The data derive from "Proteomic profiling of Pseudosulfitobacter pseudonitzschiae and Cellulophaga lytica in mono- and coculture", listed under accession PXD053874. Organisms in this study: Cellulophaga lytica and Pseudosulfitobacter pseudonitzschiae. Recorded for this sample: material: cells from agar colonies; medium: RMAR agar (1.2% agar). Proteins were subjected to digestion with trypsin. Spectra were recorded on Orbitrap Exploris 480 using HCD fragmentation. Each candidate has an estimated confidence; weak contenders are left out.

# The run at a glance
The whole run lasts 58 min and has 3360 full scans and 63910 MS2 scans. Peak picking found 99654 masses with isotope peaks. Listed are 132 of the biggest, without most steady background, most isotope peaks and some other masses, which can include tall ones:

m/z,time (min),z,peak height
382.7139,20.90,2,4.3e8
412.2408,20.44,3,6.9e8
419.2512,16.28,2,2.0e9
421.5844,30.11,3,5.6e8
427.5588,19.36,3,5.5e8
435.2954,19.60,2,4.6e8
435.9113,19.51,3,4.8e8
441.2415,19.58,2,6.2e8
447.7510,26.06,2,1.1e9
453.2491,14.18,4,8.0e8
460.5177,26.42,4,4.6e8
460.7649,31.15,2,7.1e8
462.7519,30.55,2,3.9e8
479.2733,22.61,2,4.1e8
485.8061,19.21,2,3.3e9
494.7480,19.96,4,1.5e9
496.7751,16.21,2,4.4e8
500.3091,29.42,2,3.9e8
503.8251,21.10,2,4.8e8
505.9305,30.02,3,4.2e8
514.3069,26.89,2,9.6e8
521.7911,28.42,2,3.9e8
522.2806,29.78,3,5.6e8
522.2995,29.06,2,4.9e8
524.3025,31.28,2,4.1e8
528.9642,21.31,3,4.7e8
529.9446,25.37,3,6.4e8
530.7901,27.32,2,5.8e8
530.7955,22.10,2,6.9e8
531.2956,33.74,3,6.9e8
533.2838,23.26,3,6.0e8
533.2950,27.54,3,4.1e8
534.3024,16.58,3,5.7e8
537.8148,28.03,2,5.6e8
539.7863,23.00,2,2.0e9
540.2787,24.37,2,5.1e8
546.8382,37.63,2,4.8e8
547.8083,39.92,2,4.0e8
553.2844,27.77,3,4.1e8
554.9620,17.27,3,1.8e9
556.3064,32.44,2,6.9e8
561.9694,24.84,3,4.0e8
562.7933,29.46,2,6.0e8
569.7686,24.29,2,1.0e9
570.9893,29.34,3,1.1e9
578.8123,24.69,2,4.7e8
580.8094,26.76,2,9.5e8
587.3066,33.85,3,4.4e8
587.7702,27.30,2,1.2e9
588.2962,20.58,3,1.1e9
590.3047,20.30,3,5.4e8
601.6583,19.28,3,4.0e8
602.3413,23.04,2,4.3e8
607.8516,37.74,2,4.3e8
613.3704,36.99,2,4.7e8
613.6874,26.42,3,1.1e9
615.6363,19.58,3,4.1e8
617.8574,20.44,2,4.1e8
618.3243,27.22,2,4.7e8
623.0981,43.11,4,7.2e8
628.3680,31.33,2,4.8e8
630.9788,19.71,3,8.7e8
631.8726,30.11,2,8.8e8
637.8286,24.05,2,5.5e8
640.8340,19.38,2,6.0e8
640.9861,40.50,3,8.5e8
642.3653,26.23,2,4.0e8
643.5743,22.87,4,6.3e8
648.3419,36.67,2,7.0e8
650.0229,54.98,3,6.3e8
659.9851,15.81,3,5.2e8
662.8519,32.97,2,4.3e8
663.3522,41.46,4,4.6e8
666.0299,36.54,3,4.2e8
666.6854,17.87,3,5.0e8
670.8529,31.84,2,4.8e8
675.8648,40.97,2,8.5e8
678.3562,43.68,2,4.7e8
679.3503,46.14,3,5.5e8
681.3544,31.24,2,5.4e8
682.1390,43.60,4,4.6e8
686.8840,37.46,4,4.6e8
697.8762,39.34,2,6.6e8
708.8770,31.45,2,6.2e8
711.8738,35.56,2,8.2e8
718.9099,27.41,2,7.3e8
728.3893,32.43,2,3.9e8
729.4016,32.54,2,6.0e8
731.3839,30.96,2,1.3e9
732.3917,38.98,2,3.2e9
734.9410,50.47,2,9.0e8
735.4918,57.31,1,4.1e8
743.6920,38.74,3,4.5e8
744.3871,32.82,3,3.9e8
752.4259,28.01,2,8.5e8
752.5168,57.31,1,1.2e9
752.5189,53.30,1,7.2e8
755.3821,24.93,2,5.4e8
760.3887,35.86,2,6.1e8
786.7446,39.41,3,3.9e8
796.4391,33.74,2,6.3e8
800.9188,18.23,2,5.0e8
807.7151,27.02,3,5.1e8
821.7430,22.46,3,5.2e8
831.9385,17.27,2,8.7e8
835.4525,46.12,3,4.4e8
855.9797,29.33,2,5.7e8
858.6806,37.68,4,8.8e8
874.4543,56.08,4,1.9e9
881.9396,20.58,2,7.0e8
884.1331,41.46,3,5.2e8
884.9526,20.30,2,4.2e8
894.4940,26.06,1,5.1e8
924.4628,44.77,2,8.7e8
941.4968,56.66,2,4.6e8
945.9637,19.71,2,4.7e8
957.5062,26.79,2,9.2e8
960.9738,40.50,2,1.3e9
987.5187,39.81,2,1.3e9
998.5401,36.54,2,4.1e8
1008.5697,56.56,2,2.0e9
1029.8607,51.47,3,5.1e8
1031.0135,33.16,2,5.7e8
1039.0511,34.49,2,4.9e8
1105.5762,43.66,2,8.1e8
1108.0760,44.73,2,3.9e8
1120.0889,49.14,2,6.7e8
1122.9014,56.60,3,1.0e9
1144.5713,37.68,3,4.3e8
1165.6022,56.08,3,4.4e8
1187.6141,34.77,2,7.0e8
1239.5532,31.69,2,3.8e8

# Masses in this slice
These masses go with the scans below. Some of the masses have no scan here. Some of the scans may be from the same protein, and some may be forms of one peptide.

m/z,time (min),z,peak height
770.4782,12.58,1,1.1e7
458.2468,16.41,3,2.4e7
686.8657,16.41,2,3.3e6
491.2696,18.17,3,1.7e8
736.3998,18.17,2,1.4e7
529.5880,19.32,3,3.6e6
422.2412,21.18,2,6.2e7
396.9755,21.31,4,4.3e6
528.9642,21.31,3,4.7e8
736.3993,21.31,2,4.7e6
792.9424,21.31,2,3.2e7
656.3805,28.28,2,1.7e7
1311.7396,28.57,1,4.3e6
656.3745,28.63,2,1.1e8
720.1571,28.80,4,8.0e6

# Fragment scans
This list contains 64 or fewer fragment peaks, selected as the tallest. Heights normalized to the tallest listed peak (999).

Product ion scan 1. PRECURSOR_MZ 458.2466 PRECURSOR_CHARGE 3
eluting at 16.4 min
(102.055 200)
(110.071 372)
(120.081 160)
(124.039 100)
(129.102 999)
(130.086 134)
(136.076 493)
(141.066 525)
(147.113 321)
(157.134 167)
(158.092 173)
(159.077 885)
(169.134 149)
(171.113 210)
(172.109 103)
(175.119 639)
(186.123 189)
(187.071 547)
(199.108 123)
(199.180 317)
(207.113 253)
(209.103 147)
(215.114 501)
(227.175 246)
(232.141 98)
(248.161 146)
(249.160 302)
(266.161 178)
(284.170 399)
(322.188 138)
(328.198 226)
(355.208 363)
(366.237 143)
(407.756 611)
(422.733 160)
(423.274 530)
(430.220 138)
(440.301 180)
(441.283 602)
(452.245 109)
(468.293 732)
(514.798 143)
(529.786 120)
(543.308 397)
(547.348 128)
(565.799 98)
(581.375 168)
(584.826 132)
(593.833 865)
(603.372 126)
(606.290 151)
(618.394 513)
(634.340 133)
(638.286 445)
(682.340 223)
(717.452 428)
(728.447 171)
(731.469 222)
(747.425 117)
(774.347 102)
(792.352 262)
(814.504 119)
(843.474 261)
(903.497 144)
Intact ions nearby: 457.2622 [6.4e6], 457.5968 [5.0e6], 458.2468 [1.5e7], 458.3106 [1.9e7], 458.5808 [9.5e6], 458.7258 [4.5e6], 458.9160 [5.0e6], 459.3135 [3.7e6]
Fragment annotation:
147.11 y1
284.17 y2
355.21 y3
468.29 y4
581.38 y5
728.45 y6
843.47 y7
514.80 y9++
543.31 y10++
593.83 y11++
187.07 b2
792.35 b8
129.10 y1-H2O
130.09 y1-NH3
266.16 y2-H2O
584.83 y11-H2O++
774.35 b8-H2O
159.08 a2
452.25 parent-H2O+++
322.19 LAH internal
102.06 Imm-E
110.07 Imm-H
120.08 Imm-F
Proposed peptide: GETGGKDFILAHK
Conf.: confident, 99%

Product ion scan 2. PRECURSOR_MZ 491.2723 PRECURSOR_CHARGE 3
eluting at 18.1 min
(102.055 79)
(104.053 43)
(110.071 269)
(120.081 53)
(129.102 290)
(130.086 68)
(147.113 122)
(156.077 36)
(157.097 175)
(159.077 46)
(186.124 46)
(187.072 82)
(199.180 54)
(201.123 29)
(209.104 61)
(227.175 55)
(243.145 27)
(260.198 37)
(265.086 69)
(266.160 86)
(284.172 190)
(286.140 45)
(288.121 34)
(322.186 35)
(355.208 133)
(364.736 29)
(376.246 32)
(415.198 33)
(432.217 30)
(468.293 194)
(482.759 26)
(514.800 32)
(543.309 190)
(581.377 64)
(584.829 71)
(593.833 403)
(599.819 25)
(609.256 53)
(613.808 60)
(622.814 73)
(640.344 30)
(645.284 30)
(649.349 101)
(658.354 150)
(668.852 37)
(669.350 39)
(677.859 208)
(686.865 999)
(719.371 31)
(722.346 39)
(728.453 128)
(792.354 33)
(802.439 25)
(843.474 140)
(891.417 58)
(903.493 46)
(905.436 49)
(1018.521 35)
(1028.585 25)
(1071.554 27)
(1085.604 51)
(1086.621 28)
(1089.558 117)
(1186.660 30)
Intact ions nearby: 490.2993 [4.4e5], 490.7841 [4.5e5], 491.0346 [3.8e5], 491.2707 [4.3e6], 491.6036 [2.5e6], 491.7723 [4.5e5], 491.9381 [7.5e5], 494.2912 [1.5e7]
Relative to scan 1, the neutral mass is about 99.08 Da heavier. Recurring here: scan 1's y2, y3, y4, y5, y7, y9++, y10++ and y11++. Shifted by that mass: scan 1's b2 to 286.14 (b3 here), b8 to 891.42 (b9 here).
Fragment annotation:
147.11 y1
284.17 y2
355.21 y3
468.29 y4
581.38 y5
843.47 y7
1028.59 y9
514.80 y9++
1085.60 y10
543.31 y10++
1186.66 y11
593.83 y11++
658.35 y12++
686.87 y13++
157.10 b2
286.14 b3
891.42 b9
130.09 y1-NH3
266.16 y2-H2O
584.83 y11-H2O++
649.35 y12-H2O++
677.86 y13-H2O++
129.10 a2
159.08 TG internal
186.12 GK internal
187.07 GE internal
199.18 IL-CO internal
209.10 AH internal
227.18 IL internal
243.15 GGK internal
288.12 GET internal
322.19 LAH internal
102.06 Imm-E
110.07 Imm-H
120.08 Imm-F
Proposed peptide: VGETGGKDFILAHK
Conf.: fairly confident, 90%

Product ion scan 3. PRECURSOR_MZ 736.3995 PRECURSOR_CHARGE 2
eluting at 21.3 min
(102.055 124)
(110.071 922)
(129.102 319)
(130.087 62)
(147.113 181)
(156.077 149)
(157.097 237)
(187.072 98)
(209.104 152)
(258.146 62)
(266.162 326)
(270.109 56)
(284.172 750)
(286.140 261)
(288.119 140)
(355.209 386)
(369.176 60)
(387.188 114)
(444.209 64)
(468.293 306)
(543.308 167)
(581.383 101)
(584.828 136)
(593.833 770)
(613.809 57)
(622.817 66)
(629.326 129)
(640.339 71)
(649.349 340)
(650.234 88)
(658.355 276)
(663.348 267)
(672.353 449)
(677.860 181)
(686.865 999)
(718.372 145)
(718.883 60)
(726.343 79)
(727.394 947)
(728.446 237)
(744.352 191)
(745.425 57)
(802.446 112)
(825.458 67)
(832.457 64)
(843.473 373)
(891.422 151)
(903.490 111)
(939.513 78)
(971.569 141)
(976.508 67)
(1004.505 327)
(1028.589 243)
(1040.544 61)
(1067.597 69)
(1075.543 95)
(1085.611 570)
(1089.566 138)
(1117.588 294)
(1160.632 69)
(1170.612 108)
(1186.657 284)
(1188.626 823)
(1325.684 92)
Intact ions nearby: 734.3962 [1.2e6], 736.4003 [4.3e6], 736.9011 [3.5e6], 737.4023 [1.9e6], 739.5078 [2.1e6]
Same neutral mass as scan 2, in a different charge state, but 3 min later. The peaks in common include that scan's y7, y9, y10, y10++, y11, y11++, y12++ and y13++.
Fragment annotation:
147.11 y1
284.17 y2
355.21 y3
468.29 y4
581.38 y5
728.45 y6
843.47 y7
971.57 y8
1028.59 y9
1085.61 y10
543.31 y10++
1186.66 y11
593.83 y11++
658.36 y12++
686.87 y13++
157.10 b2
286.14 b3
387.19 b4
444.21 b5
629.33 b7
744.35 b8
891.42 b9
1004.51 b10
1117.59 b11
1188.63 b12
1325.68 b13
663.35 b13++
130.09 y1-NH3
266.16 y2-H2O
825.46 y7-H2O
1067.60 y10-H2O
584.83 y11-H2O++
649.35 y12-H2O++
677.86 y13-H2O++
369.18 b4-H2O
726.34 b8-H2O
1170.61 b12-H2O
129.10 a2
258.15 a3
976.51 a10
1160.63 a12
727.39 parent-H2O++
187.07 GE internal
209.10 AH internal
270.11 GET-H2O internal
288.12 GET internal
102.06 Imm-E
110.07 Imm-H
Proposed peptide: VGETGGKDFILAHK
Conf.: confident, 99%

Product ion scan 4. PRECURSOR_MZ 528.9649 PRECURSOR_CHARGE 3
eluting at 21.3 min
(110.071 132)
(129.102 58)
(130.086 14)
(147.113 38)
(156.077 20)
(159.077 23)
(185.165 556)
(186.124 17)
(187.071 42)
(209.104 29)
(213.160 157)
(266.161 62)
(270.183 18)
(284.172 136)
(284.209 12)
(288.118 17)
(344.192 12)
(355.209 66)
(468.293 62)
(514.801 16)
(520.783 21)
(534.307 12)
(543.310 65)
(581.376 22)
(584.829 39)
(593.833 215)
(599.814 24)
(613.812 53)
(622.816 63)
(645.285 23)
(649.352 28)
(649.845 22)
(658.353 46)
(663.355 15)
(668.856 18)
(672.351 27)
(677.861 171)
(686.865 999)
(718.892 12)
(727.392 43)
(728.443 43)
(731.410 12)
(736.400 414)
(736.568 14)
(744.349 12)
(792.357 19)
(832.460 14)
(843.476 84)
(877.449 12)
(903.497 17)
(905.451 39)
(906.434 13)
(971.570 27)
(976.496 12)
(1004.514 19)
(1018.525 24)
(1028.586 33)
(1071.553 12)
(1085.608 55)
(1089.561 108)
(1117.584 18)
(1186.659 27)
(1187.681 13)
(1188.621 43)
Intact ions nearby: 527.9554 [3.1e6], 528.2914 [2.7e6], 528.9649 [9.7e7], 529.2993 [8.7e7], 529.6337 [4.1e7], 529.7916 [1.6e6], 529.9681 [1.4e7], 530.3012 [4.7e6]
Against scan 2, this peptide measures about 113.08 Da heavier. Shared peaks include that scan's y9, y9++, y10, y10++, y11, y11++, y12++ and y13++. Moved by the same mass: scan 2's b2 to 270.18 (b3 here), b9 to 1004.51 (b10 here).
Fragment annotation:
147.11 y1
284.17 y2
355.21 y3
468.29 y4
581.38 y5
728.44 y6
843.48 y7
971.57 y8
1028.59 y9
514.80 y9++
1085.61 y10
543.31 y10++
1186.66 y11
593.83 y11++
658.35 y12++
686.87 y13++
736.40 y14++
213.16 b2
270.18 b3
1004.51 b10
1117.58 b11
129.10 y1-H2O
130.09 y1-NH3
266.16 y2-H2O
534.31 y10-H2O++
584.83 y11-H2O++
649.35 y12-H2O++
649.85 y12-NH3++
677.86 y13-H2O++
727.39 y14-H2O++
185.17 a2
159.08 TG internal
186.12 GK internal
187.07 GE internal
209.10 AH internal
288.12 GET internal
344.19 TGGK internal
110.07 Imm-H
Proposed peptide: IVGETGGKDFILAHK
Conf.: confident, 99%

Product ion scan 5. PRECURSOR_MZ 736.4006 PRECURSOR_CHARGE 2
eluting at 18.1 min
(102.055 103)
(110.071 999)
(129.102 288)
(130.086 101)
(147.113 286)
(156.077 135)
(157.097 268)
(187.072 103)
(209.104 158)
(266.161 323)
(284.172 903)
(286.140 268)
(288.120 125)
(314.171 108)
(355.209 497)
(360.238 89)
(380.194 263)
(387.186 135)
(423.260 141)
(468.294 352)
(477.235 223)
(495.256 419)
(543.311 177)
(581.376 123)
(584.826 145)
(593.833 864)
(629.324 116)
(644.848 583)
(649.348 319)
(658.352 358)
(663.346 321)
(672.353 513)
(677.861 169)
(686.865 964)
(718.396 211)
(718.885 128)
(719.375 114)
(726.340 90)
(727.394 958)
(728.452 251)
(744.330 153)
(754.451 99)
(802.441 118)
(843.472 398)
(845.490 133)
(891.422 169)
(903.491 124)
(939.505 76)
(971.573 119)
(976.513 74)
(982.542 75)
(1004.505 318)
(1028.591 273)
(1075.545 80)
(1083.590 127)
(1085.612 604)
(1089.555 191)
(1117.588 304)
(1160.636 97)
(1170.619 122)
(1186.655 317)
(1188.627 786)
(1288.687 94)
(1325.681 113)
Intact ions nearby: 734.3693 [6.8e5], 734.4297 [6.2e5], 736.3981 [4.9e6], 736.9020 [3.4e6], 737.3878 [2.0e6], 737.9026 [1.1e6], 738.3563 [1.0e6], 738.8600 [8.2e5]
Same precursor as scan 3, but 3 min earlier. The peaks in common include scan 3's y8, y9, y10, y10++, y11, y11++, y12++ and y13++.
Fragment annotation:
147.11 y1
284.17 y2
355.21 y3
468.29 y4
581.38 y5
728.45 y6
843.47 y7
971.57 y8
1028.59 y9
1085.61 y10
543.31 y10++
1186.66 y11
593.83 y11++
658.35 y12++
686.87 y13++
157.10 b2
286.14 b3
387.19 b4
629.32 b7
891.42 b9
1004.51 b10
1117.59 b11
1188.63 b12
1325.68 b13
663.35 b13++
130.09 y1-NH3
266.16 y2-H2O
584.83 y11-H2O++
649.35 y12-H2O++
677.86 y13-H2O++
726.34 b8-H2O
1170.62 b12-H2O
129.10 a2
976.51 a10
1160.64 a12
727.39 parent-H2O++
187.07 GE internal
209.10 AH internal
288.12 GET internal
102.06 Imm-E
110.07 Imm-H
Proposed peptide: VGETGGKDFILAHK
Conf.: confident, 99%

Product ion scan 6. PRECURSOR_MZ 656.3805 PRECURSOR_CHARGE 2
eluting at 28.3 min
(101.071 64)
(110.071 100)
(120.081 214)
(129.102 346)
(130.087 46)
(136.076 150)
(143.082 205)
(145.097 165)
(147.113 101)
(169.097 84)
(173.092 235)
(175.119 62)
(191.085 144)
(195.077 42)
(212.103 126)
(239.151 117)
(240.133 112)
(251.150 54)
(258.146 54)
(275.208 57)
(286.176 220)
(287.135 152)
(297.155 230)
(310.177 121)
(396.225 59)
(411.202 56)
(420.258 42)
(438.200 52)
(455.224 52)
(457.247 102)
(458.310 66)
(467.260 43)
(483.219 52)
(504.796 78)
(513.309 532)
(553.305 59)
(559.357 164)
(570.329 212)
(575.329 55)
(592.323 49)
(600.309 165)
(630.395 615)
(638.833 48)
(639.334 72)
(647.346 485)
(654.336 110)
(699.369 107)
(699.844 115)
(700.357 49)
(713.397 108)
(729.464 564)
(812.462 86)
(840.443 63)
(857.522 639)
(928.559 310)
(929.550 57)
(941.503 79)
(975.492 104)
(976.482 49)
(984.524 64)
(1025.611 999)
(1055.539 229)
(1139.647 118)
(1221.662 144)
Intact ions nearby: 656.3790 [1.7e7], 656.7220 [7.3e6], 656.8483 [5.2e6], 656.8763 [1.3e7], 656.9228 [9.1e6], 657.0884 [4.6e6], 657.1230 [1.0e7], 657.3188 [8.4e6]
Fragment annotation:
175.12 y1
458.31 y4
559.36 y5
630.40 y6
729.46 y7
857.52 y8
928.56 y9
1025.61 y10
513.31 y10++
1139.65 y11
570.33 y11++
173.09 b2
287.14 b3
455.22 b5
420.26 y8-H2O++
504.80 y10-NH3++
438.20 b5-NH3
145.10 a2
169.10 PA internal
212.10 NP internal
286.18 TAI internal
297.16 PAQ internal
396.23 PAQV internal
411.20 NPAQ internal
467.26 PAQVA internal
101.07 Imm-Q
Proposed peptide: TANPAQVATAIVR
Conf.: fairly confident, 90%

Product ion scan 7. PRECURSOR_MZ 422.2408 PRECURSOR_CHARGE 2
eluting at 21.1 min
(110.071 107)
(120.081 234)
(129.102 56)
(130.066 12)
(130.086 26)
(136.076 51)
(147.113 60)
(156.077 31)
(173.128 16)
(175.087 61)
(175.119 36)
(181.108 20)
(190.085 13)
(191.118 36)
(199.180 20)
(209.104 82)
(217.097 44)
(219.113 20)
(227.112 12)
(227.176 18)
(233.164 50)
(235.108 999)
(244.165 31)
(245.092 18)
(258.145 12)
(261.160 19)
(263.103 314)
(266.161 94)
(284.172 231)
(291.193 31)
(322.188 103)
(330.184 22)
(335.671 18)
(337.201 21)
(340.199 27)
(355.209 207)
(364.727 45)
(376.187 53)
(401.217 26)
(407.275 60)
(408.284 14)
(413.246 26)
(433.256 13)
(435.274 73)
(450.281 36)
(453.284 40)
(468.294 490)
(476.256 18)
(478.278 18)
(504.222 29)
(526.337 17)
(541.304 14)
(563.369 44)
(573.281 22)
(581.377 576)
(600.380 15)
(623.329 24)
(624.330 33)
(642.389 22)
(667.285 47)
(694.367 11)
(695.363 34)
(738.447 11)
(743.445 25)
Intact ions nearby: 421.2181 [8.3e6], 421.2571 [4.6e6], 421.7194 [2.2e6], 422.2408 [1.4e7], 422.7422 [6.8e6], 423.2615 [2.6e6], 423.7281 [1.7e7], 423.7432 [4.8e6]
Relative to scan 1, the neutral mass is about 529.25 Da lighter. The peaks in common include scan 1's y1, y2, y3, y4 and y5. Moved by the same mass: that scan's b8 to 263.10 (b2 here).
Fragment annotation:
147.11 y1
284.17 y2
355.21 y3
468.29 y4
581.38 y5
291.19 y5++
364.73 y6++
263.10 b2
376.19 b3
129.10 y1-H2O
130.09 y1-NH3
266.16 y2-H2O
337.20 y3-H2O
450.28 y4-H2O
245.09 b2-H2O
235.11 a2
181.11 AH-CO internal
199.18 IL-CO internal
209.10 AH internal
227.18 IL internal
233.16 FI-CO internal
261.16 FI internal
322.19 LAH internal
435.27 ILAH internal
110.07 Imm-H
120.08 Imm-F
Proposed peptide: DFILAHK
Conf.: confident, 99%

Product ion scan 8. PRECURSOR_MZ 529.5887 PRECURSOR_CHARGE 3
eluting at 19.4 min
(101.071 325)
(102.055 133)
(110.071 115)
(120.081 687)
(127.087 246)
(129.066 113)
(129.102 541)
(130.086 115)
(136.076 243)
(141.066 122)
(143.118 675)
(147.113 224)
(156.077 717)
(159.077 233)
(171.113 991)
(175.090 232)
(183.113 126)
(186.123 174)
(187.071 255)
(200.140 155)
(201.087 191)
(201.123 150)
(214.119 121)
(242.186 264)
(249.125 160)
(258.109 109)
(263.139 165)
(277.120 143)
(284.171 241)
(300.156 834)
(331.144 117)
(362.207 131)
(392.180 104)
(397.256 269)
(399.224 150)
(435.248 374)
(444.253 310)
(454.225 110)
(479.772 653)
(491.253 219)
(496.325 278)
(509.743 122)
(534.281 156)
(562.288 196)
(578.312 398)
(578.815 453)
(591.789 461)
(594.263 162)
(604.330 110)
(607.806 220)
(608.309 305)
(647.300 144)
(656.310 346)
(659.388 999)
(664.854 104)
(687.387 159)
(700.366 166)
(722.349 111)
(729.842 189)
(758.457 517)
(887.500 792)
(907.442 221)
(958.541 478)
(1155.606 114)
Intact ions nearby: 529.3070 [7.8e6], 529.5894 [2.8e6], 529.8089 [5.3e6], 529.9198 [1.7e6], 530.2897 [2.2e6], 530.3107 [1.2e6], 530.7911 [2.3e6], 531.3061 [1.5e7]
Fragment annotation:
491.25 y5
594.26 y6
907.44 y9
454.23 y9++
591.79 y11++
656.31 y12++
729.84 y13++
129.07 b2
509.74 y10-NH3++
647.30 y12-H2O++
101.07 a2
102.06 Imm-E
120.08 Imm-F
Proposed peptide: GAFEFQGQKCSAASR
Conf.: fairly confident, 85%

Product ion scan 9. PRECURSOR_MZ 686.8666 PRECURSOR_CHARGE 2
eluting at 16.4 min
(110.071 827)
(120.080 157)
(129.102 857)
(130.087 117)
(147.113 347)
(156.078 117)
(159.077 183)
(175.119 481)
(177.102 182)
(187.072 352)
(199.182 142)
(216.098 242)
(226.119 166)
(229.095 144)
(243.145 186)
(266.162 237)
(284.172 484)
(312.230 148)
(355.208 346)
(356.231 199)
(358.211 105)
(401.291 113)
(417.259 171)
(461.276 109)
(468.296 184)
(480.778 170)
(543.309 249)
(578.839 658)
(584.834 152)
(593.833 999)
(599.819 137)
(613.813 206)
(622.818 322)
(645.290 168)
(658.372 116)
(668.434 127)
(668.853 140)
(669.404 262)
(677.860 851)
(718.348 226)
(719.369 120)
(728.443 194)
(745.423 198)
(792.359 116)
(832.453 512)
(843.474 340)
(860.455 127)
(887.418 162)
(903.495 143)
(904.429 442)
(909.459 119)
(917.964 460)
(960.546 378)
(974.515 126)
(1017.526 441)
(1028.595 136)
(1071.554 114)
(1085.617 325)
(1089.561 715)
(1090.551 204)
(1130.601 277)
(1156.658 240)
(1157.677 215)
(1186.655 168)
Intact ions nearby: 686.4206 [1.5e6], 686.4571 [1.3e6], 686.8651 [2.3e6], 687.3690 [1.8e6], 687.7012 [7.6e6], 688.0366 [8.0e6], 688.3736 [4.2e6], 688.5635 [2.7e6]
The same neutral mass as scan 1, in a different charge state and at about the same time. Shared peaks include that scan's y1, y2, y3, y4, y6, y7, y10++ and y11++.
Fragment annotation:
147.11 y1
284.17 y2
355.21 y3
468.30 y4
728.44 y6
843.47 y7
1028.60 y9
1085.62 y10
543.31 y10++
1186.66 y11
593.83 y11++
187.07 b2
645.29 b7
792.36 b8
1089.56 b11
613.81 b12++
129.10 y1-H2O
130.09 y1-NH3
266.16 y2-H2O
584.83 y11-H2O++
887.42 b9-H2O
1071.55 b11-H2O
159.08 a2
677.86 parent-H2O++
216.10 TGG internal
243.15 GGK internal
110.07 Imm-H
120.08 Imm-F
Proposed peptide: GETGGKDFILAHK
Conf.: confident, 99%

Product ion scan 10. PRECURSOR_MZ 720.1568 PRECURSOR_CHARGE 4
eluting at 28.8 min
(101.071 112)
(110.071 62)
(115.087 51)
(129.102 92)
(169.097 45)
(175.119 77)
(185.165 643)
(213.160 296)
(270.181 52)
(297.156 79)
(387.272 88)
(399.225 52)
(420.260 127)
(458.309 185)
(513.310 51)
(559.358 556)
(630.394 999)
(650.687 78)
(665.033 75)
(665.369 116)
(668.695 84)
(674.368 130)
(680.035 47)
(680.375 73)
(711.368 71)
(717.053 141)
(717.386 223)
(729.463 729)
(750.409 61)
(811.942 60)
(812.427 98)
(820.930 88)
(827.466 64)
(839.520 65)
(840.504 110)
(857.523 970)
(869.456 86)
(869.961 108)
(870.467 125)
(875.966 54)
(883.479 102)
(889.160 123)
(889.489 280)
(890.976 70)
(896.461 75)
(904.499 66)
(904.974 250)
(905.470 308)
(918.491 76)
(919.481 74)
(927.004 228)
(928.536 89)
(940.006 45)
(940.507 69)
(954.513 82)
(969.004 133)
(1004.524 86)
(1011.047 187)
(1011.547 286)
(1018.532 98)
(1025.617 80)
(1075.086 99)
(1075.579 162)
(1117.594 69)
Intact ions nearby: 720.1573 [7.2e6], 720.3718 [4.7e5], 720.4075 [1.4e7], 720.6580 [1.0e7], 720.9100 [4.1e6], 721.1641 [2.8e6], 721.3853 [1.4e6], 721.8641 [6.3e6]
Relative to scan 4, the neutral mass is about 1292.73 Da heavier. The peaks in common include scan 4's b2, b3 and b11.
Fragment annotation:
175.12 y1
387.27 y3
458.31 y4
559.36 y5
630.39 y6
729.46 y7
857.52 y8
1025.62 y10
513.31 y10++
889.16 y26+++
213.16 b2
270.18 b3
399.23 b4
1117.59 b11
927.00 b18++
650.69 b19+++
1011.05 b20++
674.37 b20+++
1075.09 b21++
717.05 b21+++
839.52 y8-H2O
840.50 y8-NH3
420.26 y8-H2O++
918.49 b18-NH3++
185.17 a2
169.10 PA internal
297.16 PAQ internal
101.07 Imm-Q
110.07 Imm-H
717.39 b21+++ isotope
889.49 y26+++ isotope
1011.55 b20++ isotope
1075.58 b21++ isotope
Proposed peptide: IVGETGGKDFILAHKTANPAQVATAIVR
Conf.: confident, 99%

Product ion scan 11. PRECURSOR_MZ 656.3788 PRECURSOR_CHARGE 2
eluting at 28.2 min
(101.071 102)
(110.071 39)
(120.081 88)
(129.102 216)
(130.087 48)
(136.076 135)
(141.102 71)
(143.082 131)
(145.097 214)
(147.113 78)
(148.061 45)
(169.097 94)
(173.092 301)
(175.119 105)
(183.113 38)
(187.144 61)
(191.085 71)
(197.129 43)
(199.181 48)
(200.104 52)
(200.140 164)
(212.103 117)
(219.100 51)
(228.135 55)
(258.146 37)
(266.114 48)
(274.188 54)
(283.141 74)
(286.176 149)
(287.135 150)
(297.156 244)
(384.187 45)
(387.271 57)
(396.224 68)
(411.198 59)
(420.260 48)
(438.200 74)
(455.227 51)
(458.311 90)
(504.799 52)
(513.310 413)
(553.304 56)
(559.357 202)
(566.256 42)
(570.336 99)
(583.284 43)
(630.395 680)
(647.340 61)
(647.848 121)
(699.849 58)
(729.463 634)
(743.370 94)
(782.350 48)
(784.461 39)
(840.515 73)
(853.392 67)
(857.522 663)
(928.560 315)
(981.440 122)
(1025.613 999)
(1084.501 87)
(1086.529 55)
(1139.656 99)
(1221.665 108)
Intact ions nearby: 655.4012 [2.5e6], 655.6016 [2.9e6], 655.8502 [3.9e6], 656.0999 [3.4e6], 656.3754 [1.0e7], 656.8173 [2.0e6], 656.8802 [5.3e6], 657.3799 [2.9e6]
Same precursor as scan 6 and at about the same time. The peaks in common include scan 6's y6, y7, y8, y9, y10, y10++, y11 and y11++.
Fragment annotation:
175.12 y1
274.19 y2
387.27 y3
458.31 y4
559.36 y5
630.40 y6
729.46 y7
857.52 y8
928.56 y9
1025.61 y10
513.31 y10++
1139.66 y11
570.34 y11++
173.09 b2
287.14 b3
384.19 b4
455.23 b5
583.28 b6
420.26 y8-H2O++
504.80 y10-NH3++
438.20 b5-NH3
566.26 b6-NH3
145.10 a2
141.10 PA-CO internal
169.10 PA internal
200.10 AQ internal
200.14 QV-CO internal
212.10 NP internal
228.14 QV internal
283.14 ANP internal
286.18 TAI internal
297.16 PAQ internal
396.22 PAQV internal
411.20 NPAQ internal
101.07 Imm-Q
Proposed peptide: TANPAQVATAIVR
Conf.: fairly confident, 90%

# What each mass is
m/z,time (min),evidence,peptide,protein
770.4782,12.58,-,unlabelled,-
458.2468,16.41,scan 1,GETGGKDFILAHK,L-glutamate gamma-semialdehyde dehydrogenase (F0RB68)
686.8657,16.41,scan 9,GETGGKDFILAHK,L-glutamate gamma-semialdehyde dehydrogenase (F0RB68)
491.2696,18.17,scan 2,VGETGGKDFILAHK,L-glutamate gamma-semialdehyde dehydrogenase (F0RB68)
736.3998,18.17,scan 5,VGETGGKDFILAHK,L-glutamate gamma-semialdehyde dehydrogenase (F0RB68)
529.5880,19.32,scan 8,GAFEFQGQKCSAASR,L-glutamate gamma-semialdehyde dehydrogenase (F0RB68)
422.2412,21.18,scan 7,DFILAHK,L-glutamate gamma-semialdehyde dehydrogenase (F0RB68)
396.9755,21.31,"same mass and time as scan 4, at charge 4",IVGETGGKDFILAHK,L-glutamate gamma-semialdehyde dehydrogenase (F0RB68)
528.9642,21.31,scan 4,IVGETGGKDFILAHK,L-glutamate gamma-semialdehyde dehydrogenase (F0RB68)
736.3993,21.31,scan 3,VGETGGKDFILAHK,L-glutamate gamma-semialdehyde dehydrogenase (F0RB68)
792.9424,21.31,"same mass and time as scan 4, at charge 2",IVGETGGKDFILAHK,L-glutamate gamma-semialdehyde dehydrogenase (F0RB68)
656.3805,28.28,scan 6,TANPAQVATAIVR,L-glutamate gamma-semialdehyde dehydrogenase (F0RB68)
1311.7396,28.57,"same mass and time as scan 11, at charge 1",TANPAQVATAIVR,L-glutamate gamma-semialdehyde dehydrogenase (F0RB68)
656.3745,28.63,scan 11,TANPAQVATAIVR,L-glutamate gamma-semialdehyde dehydrogenase (F0RB68)
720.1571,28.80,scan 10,IVGETGGKDFILAHKTANPAQVATAIVR,L-glutamate gamma-semialdehyde dehydrogenase (F0RB68)

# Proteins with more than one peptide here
- Scans 1, 2, 3, 4, 5, 6, 7, 8, 9, 10 and 11: 7 peptides of L-glutamate gamma-semialdehyde dehydrogenase (Celly_0635, F0RB68). These scans cover residues 290-332 of its 542 residues.